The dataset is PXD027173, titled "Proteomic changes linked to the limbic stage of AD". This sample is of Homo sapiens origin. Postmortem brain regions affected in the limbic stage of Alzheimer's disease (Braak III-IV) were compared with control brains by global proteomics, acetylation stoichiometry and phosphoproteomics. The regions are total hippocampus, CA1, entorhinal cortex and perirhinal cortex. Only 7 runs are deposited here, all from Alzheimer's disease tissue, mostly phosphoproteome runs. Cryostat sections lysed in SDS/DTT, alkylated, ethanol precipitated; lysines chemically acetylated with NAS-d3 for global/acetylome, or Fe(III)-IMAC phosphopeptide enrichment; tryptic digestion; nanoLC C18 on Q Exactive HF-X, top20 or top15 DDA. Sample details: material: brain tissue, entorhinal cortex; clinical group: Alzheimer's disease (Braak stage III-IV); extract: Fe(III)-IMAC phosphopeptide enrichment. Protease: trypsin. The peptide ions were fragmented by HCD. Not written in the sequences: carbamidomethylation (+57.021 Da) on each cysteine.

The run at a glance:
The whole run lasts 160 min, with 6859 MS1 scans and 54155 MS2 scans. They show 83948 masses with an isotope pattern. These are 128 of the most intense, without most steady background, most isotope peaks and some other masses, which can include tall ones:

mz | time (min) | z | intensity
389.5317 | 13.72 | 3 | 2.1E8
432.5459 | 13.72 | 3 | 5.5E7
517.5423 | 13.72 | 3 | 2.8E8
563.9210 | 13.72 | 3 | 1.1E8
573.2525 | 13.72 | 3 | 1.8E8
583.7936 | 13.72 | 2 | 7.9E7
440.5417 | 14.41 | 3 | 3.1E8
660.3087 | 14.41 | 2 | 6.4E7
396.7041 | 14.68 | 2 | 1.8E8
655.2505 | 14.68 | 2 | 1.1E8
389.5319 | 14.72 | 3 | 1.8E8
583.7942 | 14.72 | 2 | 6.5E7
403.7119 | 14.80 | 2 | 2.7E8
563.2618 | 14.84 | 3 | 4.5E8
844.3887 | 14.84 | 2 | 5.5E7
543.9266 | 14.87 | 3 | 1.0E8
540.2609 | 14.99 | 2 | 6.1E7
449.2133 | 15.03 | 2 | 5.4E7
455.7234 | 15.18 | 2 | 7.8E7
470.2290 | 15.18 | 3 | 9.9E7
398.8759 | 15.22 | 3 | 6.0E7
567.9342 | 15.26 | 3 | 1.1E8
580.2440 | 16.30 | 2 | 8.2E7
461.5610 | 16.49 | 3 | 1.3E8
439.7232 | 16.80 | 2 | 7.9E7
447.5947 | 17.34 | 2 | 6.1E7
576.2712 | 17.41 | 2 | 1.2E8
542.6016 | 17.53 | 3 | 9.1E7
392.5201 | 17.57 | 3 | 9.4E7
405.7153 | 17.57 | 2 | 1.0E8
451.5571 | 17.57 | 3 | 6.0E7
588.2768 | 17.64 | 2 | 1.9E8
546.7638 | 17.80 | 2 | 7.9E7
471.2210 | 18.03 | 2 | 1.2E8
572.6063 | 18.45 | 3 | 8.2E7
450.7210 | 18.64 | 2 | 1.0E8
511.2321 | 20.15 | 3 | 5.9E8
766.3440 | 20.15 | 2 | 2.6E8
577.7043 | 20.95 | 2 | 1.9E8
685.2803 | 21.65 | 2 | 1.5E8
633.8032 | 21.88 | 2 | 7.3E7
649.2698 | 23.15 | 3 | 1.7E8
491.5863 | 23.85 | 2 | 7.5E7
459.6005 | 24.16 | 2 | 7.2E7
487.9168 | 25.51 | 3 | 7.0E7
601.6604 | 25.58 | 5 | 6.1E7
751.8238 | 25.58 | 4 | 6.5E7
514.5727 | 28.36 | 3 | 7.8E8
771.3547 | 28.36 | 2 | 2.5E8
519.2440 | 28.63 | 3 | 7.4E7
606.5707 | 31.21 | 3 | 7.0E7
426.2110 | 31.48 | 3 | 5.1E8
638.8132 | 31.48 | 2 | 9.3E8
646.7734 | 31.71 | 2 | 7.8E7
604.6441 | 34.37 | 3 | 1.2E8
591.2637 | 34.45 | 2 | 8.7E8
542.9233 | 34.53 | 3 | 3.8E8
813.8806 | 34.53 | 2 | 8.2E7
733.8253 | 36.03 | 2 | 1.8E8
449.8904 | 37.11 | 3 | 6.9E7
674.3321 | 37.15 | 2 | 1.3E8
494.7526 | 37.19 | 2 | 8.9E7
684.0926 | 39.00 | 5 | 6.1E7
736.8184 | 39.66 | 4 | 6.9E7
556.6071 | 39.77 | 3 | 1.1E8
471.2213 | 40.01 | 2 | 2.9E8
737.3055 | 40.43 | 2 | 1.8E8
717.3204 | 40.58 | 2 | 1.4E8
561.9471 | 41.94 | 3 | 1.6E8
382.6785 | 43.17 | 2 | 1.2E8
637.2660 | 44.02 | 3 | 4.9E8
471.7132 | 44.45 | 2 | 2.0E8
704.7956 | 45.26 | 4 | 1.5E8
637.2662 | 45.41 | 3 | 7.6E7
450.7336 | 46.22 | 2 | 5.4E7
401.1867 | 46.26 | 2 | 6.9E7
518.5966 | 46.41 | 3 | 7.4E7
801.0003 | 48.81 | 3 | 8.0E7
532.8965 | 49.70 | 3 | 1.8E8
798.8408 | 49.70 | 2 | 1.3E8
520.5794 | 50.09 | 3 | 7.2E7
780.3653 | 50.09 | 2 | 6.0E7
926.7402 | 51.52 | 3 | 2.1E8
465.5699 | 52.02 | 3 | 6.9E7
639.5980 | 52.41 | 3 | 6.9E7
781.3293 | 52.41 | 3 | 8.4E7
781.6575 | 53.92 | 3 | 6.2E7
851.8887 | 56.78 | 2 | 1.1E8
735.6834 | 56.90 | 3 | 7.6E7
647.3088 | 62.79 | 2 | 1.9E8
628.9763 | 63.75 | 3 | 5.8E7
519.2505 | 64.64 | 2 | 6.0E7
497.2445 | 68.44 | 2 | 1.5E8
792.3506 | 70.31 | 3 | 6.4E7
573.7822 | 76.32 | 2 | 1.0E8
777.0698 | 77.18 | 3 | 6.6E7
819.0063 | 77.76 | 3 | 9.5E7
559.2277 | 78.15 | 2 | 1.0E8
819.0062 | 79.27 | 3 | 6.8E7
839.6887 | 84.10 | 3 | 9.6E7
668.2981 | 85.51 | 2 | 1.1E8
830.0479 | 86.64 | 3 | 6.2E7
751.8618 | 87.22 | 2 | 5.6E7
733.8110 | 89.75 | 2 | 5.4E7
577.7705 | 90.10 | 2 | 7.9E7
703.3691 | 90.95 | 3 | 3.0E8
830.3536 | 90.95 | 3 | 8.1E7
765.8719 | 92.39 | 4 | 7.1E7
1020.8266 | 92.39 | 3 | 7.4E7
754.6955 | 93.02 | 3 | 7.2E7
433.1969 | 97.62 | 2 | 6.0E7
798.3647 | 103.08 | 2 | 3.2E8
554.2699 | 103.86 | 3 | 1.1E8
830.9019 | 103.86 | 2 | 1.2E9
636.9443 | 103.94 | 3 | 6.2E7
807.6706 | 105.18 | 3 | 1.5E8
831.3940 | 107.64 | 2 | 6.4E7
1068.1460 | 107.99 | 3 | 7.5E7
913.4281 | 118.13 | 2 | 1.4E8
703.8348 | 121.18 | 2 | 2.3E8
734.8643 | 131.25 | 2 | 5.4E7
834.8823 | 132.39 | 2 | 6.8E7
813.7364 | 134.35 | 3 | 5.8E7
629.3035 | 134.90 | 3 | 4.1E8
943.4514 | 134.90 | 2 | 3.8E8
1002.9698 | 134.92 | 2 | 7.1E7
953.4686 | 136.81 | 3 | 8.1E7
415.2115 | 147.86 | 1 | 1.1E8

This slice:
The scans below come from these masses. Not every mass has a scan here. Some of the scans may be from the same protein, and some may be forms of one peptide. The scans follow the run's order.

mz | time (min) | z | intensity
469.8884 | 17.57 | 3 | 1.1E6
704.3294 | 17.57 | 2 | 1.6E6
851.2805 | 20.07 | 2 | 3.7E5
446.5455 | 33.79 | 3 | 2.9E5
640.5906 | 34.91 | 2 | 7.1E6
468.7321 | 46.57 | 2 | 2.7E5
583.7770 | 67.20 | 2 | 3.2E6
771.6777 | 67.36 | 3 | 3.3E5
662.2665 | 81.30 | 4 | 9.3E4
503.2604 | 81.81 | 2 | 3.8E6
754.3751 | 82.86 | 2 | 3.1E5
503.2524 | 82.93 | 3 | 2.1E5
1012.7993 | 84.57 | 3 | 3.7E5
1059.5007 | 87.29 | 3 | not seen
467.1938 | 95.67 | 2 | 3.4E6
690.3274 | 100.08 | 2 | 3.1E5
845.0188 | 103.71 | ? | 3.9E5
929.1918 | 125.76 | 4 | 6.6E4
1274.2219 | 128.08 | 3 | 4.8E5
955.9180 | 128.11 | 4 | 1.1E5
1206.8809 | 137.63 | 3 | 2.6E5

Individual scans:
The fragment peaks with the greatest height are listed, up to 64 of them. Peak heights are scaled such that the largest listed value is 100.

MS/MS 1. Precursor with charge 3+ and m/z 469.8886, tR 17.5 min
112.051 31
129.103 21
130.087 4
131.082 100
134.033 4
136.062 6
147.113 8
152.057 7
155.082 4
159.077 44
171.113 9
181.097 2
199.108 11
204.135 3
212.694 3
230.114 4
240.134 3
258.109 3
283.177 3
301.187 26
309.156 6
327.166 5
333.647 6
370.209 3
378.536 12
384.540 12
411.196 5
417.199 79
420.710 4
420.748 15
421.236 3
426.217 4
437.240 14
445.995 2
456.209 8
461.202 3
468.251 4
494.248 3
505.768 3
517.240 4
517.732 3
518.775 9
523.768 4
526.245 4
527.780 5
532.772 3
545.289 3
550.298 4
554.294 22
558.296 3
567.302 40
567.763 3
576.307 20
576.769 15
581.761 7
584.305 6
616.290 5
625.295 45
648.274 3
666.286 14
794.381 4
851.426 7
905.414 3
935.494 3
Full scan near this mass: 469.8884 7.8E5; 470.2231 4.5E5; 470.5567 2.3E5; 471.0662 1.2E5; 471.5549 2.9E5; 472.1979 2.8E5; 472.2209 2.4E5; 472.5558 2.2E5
Candidates, best first:
* SAPTQEKPTS(ph)PGK | strong
Peak labels: y1 at 147.11; y2 at 204.14; y3 at 301.19; y6 at 666.29; y6²⁺ at 333.65; y7 at 794.38; y9²⁺ at 526.25; y10²⁺ at 576.77; y11²⁺ at 625.30; y11³⁺ at 417.20; b2 at 159.08; y1-H2O at 129.10; y1-NH3 at 130.09; y3-H2O at 283.18; y4-H3PO4 at 370.21; y6-H2O at 648.27; y8-H2O at 905.41; y9-H2O²⁺ at 517.24; y9-NH3²⁺ at 517.73; y10-H3PO4²⁺ at 527.78; y10-H2O²⁺ at 567.76; y11-H3PO4²⁺ at 576.31; y11-H2O²⁺ at 616.29; a2 at 131.08; internal PG at 155.08; internal PT-CO at 171.11; internal PT-H2O at 181.10; internal PT at 199.11; internal TQ at 230.11; internal QE at 258.11; internal PTQ-H2O at 309.16; internal PTQ at 327.17; internal PTQE at 456.21; internal PTQEK at 584.31

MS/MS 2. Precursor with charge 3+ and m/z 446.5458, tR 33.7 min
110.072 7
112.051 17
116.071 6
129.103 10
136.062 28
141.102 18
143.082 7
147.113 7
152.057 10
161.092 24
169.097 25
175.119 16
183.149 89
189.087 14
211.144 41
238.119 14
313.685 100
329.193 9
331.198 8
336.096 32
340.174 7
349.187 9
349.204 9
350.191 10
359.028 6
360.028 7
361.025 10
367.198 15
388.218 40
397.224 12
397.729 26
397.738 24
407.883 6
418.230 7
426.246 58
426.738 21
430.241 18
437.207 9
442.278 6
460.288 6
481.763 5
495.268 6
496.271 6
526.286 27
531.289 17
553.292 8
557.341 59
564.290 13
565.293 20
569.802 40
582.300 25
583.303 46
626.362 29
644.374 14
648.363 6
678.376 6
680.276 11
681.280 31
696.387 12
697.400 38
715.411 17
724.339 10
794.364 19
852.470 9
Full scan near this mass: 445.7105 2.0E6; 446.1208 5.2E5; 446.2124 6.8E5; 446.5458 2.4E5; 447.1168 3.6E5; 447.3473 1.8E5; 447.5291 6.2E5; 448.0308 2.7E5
Candidates, best first:
* TSAQHALTS(ph)VSR | moderate
* TSAQHALTSVS(ph)R | very weak
Positional isomers that this scan does not fully resolve.
Peak labels for the leading candidate: y1 at 175.12; b2 at 189.09; y4-H3PO4 at 430.24; y5-H3PO4 at 531.29; y6-H3PO4 at 644.37; y6-H2O at 724.34; y7-H3PO4 at 715.41; y8-H3PO4 at 852.47; y8-H3PO4²⁺ at 426.74; y10-H3PO4²⁺ at 526.29; y11-H3PO4²⁺ at 569.80; a2 at 161.09; Imm-H at 110.07

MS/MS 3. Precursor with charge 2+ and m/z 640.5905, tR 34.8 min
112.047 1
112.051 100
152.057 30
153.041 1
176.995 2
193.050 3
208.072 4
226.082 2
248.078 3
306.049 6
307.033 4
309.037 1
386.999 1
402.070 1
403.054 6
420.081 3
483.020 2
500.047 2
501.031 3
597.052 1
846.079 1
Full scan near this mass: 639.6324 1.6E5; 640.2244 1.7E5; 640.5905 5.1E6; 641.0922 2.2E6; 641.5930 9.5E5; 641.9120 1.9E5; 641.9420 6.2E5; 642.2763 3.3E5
Candidates, best first: no peptide assigned

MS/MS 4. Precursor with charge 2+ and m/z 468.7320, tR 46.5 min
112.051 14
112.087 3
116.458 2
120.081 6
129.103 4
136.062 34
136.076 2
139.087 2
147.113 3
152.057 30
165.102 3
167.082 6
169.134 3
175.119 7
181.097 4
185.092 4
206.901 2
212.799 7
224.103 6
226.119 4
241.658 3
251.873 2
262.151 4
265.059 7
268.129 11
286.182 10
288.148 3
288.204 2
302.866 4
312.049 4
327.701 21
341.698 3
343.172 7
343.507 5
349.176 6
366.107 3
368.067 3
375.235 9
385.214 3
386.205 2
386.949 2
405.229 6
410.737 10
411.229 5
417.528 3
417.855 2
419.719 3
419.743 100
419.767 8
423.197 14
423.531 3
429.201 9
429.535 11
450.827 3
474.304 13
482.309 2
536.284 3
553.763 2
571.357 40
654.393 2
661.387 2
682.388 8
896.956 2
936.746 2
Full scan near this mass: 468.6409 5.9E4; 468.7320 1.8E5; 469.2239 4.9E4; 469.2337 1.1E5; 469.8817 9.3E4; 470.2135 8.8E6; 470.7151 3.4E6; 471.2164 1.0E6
Candidates, best first:
* S(ph)PTPVLSR | weak
* SPT(ph)PVLSR | very weak
Positional isomers that this scan does not fully resolve.
Peak labels for the leading candidate: y1 at 175.12; y2 at 262.15; y3 at 375.24; y4 at 474.30; y5 at 571.36; y5²⁺ at 286.18; b2 at 265.06; b3 at 366.11; y6-H2O at 654.39; y6-H2O²⁺ at 327.70; b2-H3PO4 at 167.08; b3-H3PO4 at 268.13; precursor-H3PO4²⁺ at 419.74; Imm-R-NH3 at 112.09

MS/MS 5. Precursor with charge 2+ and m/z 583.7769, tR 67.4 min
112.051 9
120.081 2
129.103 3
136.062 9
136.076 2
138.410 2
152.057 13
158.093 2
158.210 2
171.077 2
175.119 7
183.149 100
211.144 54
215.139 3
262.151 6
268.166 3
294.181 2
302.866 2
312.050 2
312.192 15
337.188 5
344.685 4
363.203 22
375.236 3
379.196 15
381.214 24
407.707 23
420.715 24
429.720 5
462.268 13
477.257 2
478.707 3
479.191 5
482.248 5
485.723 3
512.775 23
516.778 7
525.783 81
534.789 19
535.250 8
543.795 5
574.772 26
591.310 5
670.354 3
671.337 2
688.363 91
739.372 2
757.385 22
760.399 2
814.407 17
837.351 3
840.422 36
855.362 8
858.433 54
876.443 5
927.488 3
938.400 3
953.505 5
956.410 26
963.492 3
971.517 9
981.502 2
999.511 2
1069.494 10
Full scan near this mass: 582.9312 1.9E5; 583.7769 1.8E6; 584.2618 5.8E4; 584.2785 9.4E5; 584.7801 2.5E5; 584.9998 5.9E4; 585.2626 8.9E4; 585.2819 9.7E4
Candidates, best first:
* PLTS(ph)PESLSR | very strong
Peak labels: y1 at 175.12; y2 at 262.15; y3 at 375.24; y4 at 462.27; y5 at 591.31; y6 at 688.36; y6²⁺ at 344.69; y7 at 855.36; y8 at 956.41; y8²⁺ at 478.71; y9 at 1069.49; y9²⁺ at 535.25; b2 at 211.14; b3 at 312.19; b4 at 479.19; y1-NH3 at 158.09; y6-H2O at 670.35; y6-NH3 at 671.34; y7-H3PO4 at 757.39; y7-H2O at 837.35; y7-H3PO4²⁺ at 379.20; y8-H3PO4 at 858.43; y8-H2O at 938.40; y8-H3PO4²⁺ at 429.72; y9-H3PO4 at 971.52; b3-H2O at 294.18; b4-H3PO4 at 381.21; a2 at 183.15; precursor-H3PO4²⁺ at 534.79; precursor-H2O²⁺ at 574.77; internal LT at 215.14

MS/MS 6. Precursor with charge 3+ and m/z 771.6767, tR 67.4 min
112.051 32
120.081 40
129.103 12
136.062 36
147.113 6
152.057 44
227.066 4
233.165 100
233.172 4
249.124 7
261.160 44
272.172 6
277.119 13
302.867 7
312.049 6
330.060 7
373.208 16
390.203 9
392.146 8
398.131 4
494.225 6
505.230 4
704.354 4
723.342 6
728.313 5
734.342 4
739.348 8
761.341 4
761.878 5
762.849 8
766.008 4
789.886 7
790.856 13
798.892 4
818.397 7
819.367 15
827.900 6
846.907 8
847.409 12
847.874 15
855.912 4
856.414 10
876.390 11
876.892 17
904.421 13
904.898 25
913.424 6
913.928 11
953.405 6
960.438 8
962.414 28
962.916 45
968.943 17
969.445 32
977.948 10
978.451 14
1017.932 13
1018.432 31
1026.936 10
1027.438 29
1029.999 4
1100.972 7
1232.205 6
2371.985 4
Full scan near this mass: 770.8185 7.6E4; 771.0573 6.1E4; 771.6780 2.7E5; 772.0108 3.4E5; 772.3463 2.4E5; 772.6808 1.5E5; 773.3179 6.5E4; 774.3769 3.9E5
Candidates, best first:
* LFEDGGGGGGGSGGGGRPTLSS(ph)PEK | weak
* LFEDGGGGGGGSGGGGRPTLS(ph)SPEK | very weak
* LFEDGGGGGGGSGGGGRPT(ph)LSSPEK | very weak
Positional isomers that this scan does not fully resolve.
Peak labels for the leading candidate: y1 at 147.11; y3 at 373.21; y17²⁺ at 790.86; y18²⁺ at 819.37; y19²⁺ at 847.87; y20²⁺ at 876.39; y21²⁺ at 904.90; y22²⁺ at 962.41; y23²⁺ at 1026.94; b2 at 261.16; b3 at 390.20; b4 at 505.23; y1-H2O at 129.10; y19-H3PO4²⁺ at 798.89; y21-H3PO4²⁺ at 855.91; y22-H3PO4²⁺ at 913.42; y22-H2O²⁺ at 953.41; y23-H3PO4²⁺ at 977.95; y23-H2O²⁺ at 1017.93; b18-NH3²⁺ at 728.31; a2 at 233.17; precursor-NH3³⁺ at 766.01; internal FE-CO at 249.12; internal FE at 277.12; internal FED at 392.15; Imm-F at 120.08; y20²⁺ isotope at 876.89; y22-H3PO4²⁺ isotope at 913.93; y22²⁺ isotope at 962.92; y23-H3PO4²⁺ isotope at 978.45

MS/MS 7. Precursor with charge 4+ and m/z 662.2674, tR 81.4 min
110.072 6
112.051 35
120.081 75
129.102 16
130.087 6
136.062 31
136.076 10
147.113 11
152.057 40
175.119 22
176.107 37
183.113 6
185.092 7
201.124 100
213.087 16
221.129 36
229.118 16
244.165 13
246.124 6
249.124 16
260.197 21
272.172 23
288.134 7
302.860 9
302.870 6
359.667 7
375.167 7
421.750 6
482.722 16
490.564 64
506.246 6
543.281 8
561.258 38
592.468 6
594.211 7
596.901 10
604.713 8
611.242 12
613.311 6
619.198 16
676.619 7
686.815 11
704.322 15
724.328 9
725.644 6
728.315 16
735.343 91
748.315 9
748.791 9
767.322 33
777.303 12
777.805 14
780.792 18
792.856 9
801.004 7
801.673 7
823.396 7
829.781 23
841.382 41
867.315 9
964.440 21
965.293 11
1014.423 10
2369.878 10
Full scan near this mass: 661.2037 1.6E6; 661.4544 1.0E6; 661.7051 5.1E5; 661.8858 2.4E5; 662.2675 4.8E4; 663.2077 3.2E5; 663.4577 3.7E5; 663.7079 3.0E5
Candidates, best first:
* FTGS(ph)FDDDPDPHRDPYGEEVDR | strong
Peak labels: y1 at 175.12; y6 at 704.32; y8 at 964.44; y8²⁺ at 482.72; y11²⁺ at 686.82; y12²⁺ at 735.34; y12³⁺ at 490.56; y13²⁺ at 792.86; y14²⁺ at 841.38; y14³⁺ at 561.26; b2 at 249.12; b8 at 965.29; b3-H2O at 288.13; b4-H3PO4 at 375.17; b8-H3PO4 at 867.32; a2 at 221.13; internal DP-CO at 185.09; internal EV-CO at 201.12; internal DP at 213.09; internal EV at 229.12; internal DPHR at 506.25; Imm-H at 110.07; Imm-F at 120.08; Imm-Y at 136.08

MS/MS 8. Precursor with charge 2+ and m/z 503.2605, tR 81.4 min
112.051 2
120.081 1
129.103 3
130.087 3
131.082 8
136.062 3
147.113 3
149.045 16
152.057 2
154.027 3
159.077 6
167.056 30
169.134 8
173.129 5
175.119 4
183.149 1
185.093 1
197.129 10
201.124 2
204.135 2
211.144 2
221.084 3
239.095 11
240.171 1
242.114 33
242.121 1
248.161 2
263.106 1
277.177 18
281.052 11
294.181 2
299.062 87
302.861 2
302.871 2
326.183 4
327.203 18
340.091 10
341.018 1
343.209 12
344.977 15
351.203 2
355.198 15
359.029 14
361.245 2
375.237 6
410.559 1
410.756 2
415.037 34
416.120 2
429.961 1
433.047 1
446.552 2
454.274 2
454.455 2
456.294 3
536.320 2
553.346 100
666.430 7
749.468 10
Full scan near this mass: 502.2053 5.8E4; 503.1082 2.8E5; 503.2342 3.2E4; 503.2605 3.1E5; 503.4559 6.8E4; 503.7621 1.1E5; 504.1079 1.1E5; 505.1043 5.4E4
Candidates, best first:
* SAT(ph)LPLPAR | very strong
Peak labels: y1 at 175.12; y3 at 343.21; y4 at 456.29; y5 at 553.35; y5²⁺ at 277.18; y6 at 666.43; b2 at 159.08; b3 at 340.09; y3-NH3 at 326.18; y5-NH3 at 536.32; y7-H3PO4 at 749.47; y7-H3PO4²⁺ at 375.24; y8-H3PO4²⁺ at 410.76; b3-H3PO4 at 242.11; b4-H3PO4 at 355.20; a2 at 131.08; precursor-H3PO4²⁺ at 454.27; internal LP-CO at 183.15; internal LP at 211.14

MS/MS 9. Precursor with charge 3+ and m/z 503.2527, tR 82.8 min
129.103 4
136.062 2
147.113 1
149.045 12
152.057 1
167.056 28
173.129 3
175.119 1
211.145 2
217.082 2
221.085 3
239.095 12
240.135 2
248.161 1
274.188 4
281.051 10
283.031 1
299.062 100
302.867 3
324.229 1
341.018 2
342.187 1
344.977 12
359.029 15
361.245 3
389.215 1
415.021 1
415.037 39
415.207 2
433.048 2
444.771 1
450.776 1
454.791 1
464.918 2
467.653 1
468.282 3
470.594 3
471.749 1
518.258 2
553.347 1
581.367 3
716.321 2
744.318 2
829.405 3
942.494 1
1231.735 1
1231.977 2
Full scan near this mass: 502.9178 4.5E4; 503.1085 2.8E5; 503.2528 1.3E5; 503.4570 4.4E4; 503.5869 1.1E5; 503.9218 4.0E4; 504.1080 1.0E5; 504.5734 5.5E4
Candidates, best first:
* KEPLIIS(ph)EEDVR | strong
Peak labels: y1 at 175.12; y2 at 274.19; y3 at 389.22; y4 at 518.26; b4 at 468.28; b5 at 581.37; y6-H3PO4 at 716.32; y7-H3PO4 at 829.41; y7-H3PO4²⁺ at 415.21; y8-H3PO4 at 942.49; y8-H3PO4²⁺ at 471.75; b2-H2O at 240.14; precursor-H3PO4³⁺ at 470.59

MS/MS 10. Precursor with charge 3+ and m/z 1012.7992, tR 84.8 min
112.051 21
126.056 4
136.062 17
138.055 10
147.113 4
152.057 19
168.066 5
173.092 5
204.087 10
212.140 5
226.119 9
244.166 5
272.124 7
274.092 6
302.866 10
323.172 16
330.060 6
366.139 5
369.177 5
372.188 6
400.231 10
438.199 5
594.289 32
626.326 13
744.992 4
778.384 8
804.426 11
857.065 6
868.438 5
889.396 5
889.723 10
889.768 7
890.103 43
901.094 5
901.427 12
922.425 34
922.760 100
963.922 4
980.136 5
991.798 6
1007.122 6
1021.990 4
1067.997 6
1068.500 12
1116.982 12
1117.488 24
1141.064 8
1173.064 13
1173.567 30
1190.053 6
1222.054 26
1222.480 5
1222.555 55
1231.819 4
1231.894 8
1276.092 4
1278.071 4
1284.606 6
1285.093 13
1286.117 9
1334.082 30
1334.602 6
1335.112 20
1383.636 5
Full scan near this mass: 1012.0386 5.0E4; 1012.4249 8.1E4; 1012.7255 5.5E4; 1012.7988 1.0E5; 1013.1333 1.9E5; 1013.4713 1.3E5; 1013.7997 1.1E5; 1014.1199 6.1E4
Candidates, best first:
* VGDPPQPLPEEPM(ox)EVQGAERAS(ph)PEPQR | weak
Peak labels: y3 at 400.23; y5 at 626.33; y19²⁺ at 1116.98; y21²⁺ at 1222.05; y23²⁺ at 1334.60; y24³⁺ at 922.43; b3 at 272.12; b4 at 369.18; b6 at 594.29; b8 at 804.43; y19-H3PO4²⁺ at 1068.00; y21-H3PO4²⁺ at 1173.06; y21-CH4SO²⁺ at 1190.05; precursor-H3PO4³⁺ at 980.14; precursor-NH3³⁺ at 1007.12; y24³⁺ isotope at 922.76; y19-H3PO4²⁺ isotope at 1068.50; y19²⁺ isotope at 1117.49; y21-H3PO4²⁺ isotope at 1173.57; y21²⁺ isotope at 1222.56

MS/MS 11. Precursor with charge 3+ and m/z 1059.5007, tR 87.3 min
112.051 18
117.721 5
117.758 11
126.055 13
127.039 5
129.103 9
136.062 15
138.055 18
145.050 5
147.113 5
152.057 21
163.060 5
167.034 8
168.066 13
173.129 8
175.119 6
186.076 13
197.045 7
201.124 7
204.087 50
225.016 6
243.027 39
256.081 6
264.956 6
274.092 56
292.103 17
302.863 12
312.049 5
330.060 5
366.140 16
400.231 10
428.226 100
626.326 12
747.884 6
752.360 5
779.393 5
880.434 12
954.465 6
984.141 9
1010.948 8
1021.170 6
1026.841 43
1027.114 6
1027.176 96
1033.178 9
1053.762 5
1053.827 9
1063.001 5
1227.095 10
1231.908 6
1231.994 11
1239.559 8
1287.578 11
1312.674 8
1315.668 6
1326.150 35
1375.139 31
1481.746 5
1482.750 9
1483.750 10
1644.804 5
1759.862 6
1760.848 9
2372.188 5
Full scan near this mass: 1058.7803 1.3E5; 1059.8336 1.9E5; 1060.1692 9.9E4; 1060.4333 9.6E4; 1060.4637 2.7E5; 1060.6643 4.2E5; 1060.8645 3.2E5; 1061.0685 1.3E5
Candidates, best first:
* RVGDPPQPLPEEPMEVQGAERAS(ph)PEPQR | weak
Peak labels: y1 at 175.12; y3 at 400.23; y5 at 626.33; y24²⁺ at 1375.14; b4 at 428.23; b12 at 1315.67; y24-H3PO4²⁺ at 1326.15; b23-H3PO4²⁺ at 1227.10; precursor-H3PO4³⁺ at 1026.84; precursor-NH3³⁺ at 1053.83; precursor-H3PO4³⁺ isotope at 1027.18

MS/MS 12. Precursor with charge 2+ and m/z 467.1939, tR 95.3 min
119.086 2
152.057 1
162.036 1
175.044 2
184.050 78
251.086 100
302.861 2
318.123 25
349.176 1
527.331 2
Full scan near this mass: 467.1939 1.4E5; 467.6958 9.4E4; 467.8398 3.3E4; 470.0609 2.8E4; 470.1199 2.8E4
Candidates, best first: unknown

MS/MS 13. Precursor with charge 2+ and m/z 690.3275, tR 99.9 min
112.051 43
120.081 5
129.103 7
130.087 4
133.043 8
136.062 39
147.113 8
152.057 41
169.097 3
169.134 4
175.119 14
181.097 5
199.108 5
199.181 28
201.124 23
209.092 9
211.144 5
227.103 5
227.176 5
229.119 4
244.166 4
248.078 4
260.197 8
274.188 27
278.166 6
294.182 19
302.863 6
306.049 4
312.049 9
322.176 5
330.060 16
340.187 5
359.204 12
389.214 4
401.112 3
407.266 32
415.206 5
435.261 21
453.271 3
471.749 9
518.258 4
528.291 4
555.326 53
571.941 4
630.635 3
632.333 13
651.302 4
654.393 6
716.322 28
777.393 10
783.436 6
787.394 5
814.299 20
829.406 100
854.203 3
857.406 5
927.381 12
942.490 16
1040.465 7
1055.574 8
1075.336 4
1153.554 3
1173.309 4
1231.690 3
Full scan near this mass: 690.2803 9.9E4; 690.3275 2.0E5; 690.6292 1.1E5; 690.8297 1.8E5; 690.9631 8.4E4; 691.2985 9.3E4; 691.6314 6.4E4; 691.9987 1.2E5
Compared with scan 9, the neutral mass is about 128.10 Da lighter. The peaks in common include scan 9's y1, y2, y3 and y4. Moved by the same mass: scan 9's b4 to 340.19 (b3 here), b5 to 453.27 (b4 here).
Candidates, best first:
* EPLIIS(ph)EEDVR | very strong
Peak labels: y1 at 175.12; y2 at 274.19; y3 at 389.21; y4 at 518.26; y6 at 814.30; y7 at 927.38; y8 at 1040.47; y9 at 1153.55; b2 at 227.10; b3 at 340.19; b4 at 453.27; y6-H3PO4 at 716.32; y7-H3PO4 at 829.41; y7-H3PO4²⁺ at 415.21; y8-H3PO4 at 942.49; y8-H3PO4²⁺ at 471.75; y9-H3PO4 at 1055.57; y9-H3PO4²⁺ at 528.29; b2-H2O at 209.09; b3-H2O at 322.18; b4-H2O at 435.26; a2 at 199.11

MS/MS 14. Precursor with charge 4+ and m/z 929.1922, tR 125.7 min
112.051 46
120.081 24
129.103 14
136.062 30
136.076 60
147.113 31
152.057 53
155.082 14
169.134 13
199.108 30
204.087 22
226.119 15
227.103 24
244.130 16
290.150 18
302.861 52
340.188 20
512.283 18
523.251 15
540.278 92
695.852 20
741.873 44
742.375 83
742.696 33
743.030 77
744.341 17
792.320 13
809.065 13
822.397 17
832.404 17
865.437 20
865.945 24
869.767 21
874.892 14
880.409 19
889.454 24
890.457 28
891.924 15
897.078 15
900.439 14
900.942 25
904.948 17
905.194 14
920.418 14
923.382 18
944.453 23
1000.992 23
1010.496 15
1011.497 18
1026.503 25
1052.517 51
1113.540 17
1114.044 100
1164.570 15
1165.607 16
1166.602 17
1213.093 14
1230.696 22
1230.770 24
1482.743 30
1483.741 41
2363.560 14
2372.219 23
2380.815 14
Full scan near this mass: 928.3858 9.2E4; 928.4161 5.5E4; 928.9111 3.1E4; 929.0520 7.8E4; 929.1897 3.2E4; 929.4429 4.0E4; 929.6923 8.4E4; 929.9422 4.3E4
Candidates, best first:
* APSANVPQSSAIS(ph)PTPEISSETPGYIYSSNFHAVK | moderate
* APSANVPQSSAISPT(ph)PEISSETPGYIYSSNFHAVK | very weak
Positional isomers that this scan does not fully resolve.
Peak labels for the leading candidate: y1 at 147.11; y8 at 889.45; y9 at 1052.52; y10 at 1165.61; y13 at 1482.74; y13²⁺ at 741.87; y16²⁺ at 900.44; y20²⁺ at 1113.54; y20³⁺ at 742.70; b6 at 540.28; b11 at 1010.50; y1-H2O at 129.10; y16-NH3²⁺ at 891.92; b6-NH3 at 523.25; a6 at 512.28; internal PEI at 340.19; Imm-F at 120.08; Imm-Y at 136.08; y20³⁺ isotope at 743.03; y16²⁺ isotope at 900.94; b11 isotope at 1011.50; y10 isotope at 1166.60; y13 isotope at 1483.74

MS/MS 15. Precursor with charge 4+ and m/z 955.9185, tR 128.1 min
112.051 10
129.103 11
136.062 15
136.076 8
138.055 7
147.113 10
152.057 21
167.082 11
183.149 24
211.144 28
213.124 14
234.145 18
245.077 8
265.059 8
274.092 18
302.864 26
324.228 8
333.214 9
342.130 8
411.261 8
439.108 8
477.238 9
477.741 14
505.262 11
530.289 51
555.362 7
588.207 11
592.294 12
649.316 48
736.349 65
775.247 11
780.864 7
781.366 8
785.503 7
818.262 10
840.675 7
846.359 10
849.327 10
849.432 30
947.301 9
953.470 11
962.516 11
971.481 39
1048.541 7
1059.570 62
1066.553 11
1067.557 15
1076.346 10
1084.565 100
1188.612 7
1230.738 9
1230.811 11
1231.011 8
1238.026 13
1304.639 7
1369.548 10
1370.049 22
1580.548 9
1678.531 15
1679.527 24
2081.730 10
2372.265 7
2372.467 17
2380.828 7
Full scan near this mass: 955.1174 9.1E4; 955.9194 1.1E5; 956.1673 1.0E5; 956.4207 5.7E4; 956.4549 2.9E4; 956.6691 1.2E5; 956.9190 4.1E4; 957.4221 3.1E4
Candidates, best first:
* LPQSGSQSSVIPS(ph)PPEDDEEEDNDEPLLSGSGDVSK | strong
Peak labels: y1 at 147.11; y2 at 234.15; y3 at 333.21; y5 at 505.26; y6 at 592.29; y7 at 649.32; y8 at 736.35; y9 at 849.43; y10 at 962.52; y11 at 1059.57; y11²⁺ at 530.29; y12 at 1188.61; b2 at 211.14; b10 at 971.48; b11 at 1084.57; y1-H2O at 129.10; b10-H2O at 953.47; b11-H2O at 1066.55; a2 at 183.15; internal ED at 245.08; internal PS(ph) at 265.06; internal PLL at 324.23; internal PED at 342.13; internal PLLS at 411.26; internal PS(ph)PPE at 588.21

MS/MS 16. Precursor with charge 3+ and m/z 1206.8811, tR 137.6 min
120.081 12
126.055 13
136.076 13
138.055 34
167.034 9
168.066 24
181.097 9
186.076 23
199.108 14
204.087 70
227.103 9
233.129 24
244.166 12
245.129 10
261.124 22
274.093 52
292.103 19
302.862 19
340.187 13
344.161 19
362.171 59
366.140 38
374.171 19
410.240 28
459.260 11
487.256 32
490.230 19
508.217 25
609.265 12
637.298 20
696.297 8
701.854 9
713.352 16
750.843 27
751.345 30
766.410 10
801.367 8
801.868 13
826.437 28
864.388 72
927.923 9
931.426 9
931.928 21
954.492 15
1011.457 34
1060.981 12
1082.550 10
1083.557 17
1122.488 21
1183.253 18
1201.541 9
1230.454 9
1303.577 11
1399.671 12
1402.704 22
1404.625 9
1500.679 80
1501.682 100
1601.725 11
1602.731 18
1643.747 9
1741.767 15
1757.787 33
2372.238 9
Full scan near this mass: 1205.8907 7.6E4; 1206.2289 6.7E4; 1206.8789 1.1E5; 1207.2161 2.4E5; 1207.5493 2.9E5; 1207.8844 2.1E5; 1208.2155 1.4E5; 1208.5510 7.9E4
Candidates, best first:
* FPELPEIQQTSEEDNPYTPTYQFPASTPS(ph)PK | very strong
Peak labels: y2 at 244.17; y4 at 508.22; y5 at 609.27; y6 at 696.30; y8 at 864.39; y9 at 1011.46; y13 at 1500.68; y13²⁺ at 750.84; y14 at 1601.73; y14²⁺ at 801.37; y16²⁺ at 931.43; b2 at 245.13; b3 at 374.17; b4 at 487.26; b6 at 713.35; b7 at 826.44; b8 at 954.49; b9 at 1082.55; b12 at 1399.67; b14 at 1643.75; b15 at 1757.79; y4-H3PO4 at 410.24; y8-H3PO4 at 766.41; y10-NH3 at 1122.49; y13-H3PO4 at 1402.70; y13-H3PO4²⁺ at 701.85; a4 at 459.26; internal TP-H2O at 181.10; internal TP at 199.11; internal PE at 227.10; internal PY-CO at 233.13; internal PY at 261.12; internal PEL at 340.19; internal PYT-H2O at 344.16; internal PYT at 362.17; internal PTYQ at 490.23; internal PTYQF at 637.30; Imm-F at 120.08; Imm-Y at 136.08; y13²⁺ isotope at 751.35; y14²⁺ isotope at 801.87; y13 isotope at 1501.68; y14 isotope at 1602.73

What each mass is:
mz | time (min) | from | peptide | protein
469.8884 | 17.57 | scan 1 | SAPTQEKPTS(ph)PGK | SORBS1
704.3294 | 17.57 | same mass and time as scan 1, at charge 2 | SAPTQEKPTS(ph)PGK | SORBS1
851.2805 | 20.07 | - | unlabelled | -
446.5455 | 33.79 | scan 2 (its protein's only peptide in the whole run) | TSAQHALTS(ph)VSR (site uncertain) | CXCR4 (rests on one peptide)
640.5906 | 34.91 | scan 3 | unlabelled | -
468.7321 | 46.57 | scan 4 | S(ph)PTPVLSR (site uncertain) | a variant or close relative of SORBS1
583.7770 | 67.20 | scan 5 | PLTS(ph)PESLSR | BAG6
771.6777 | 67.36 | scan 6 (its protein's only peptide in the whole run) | LFEDGGGGGGGSGGGGRPTLSS(ph)PEK (site uncertain) | SLITRK3 (rests on one peptide)
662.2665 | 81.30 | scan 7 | FTGS(ph)FDDDPDPHRDPYGEEVDR | SEC16A
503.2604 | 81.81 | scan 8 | SAT(ph)LPLPAR | SORBS1
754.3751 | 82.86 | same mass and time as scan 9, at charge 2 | KEPLIIS(ph)EEDVR | CDH18
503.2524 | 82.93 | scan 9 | KEPLIIS(ph)EEDVR | CDH18
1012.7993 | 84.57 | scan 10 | VGDPPQPLPEEPM(ox)EVQGAERAS(ph)PEPQR (uncertain) | BAG6, if the peptide is right
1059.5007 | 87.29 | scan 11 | RVGDPPQPLPEEPMEVQGAERAS(ph)PEPQR (uncertain) | BAG6, if the peptide is right
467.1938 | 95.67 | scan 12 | unlabelled | -
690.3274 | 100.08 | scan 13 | EPLIIS(ph)EEDVR | CDH18
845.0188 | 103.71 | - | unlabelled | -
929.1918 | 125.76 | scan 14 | APSANVPQSSAIS(ph)PTPEISSETPGYIYSSNFHAVK (site uncertain) | SORBS1
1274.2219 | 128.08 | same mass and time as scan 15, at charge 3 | LPQSGSQSSVIPS(ph)PPEDDEEEDNDEPLLSGSGDVSK | RABGAP1
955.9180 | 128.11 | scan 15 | LPQSGSQSSVIPS(ph)PPEDDEEEDNDEPLLSGSGDVSK | RABGAP1
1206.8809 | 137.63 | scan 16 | FPELPEIQQTSEEDNPYTPTYQFPASTPS(ph)PK | SORBS1

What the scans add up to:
- Scans 1, 4, 8, 14 and 16: 5 peptides of Sorbin and SH3 domain-containing protein 1 (SORBS1, Q9BX66) or of its close relatives.
- Scans 9 and 13: 2 peptides of Cadherin-18 (CDH18, Q13634). These scans cover residues 641-652 of its 790 residues.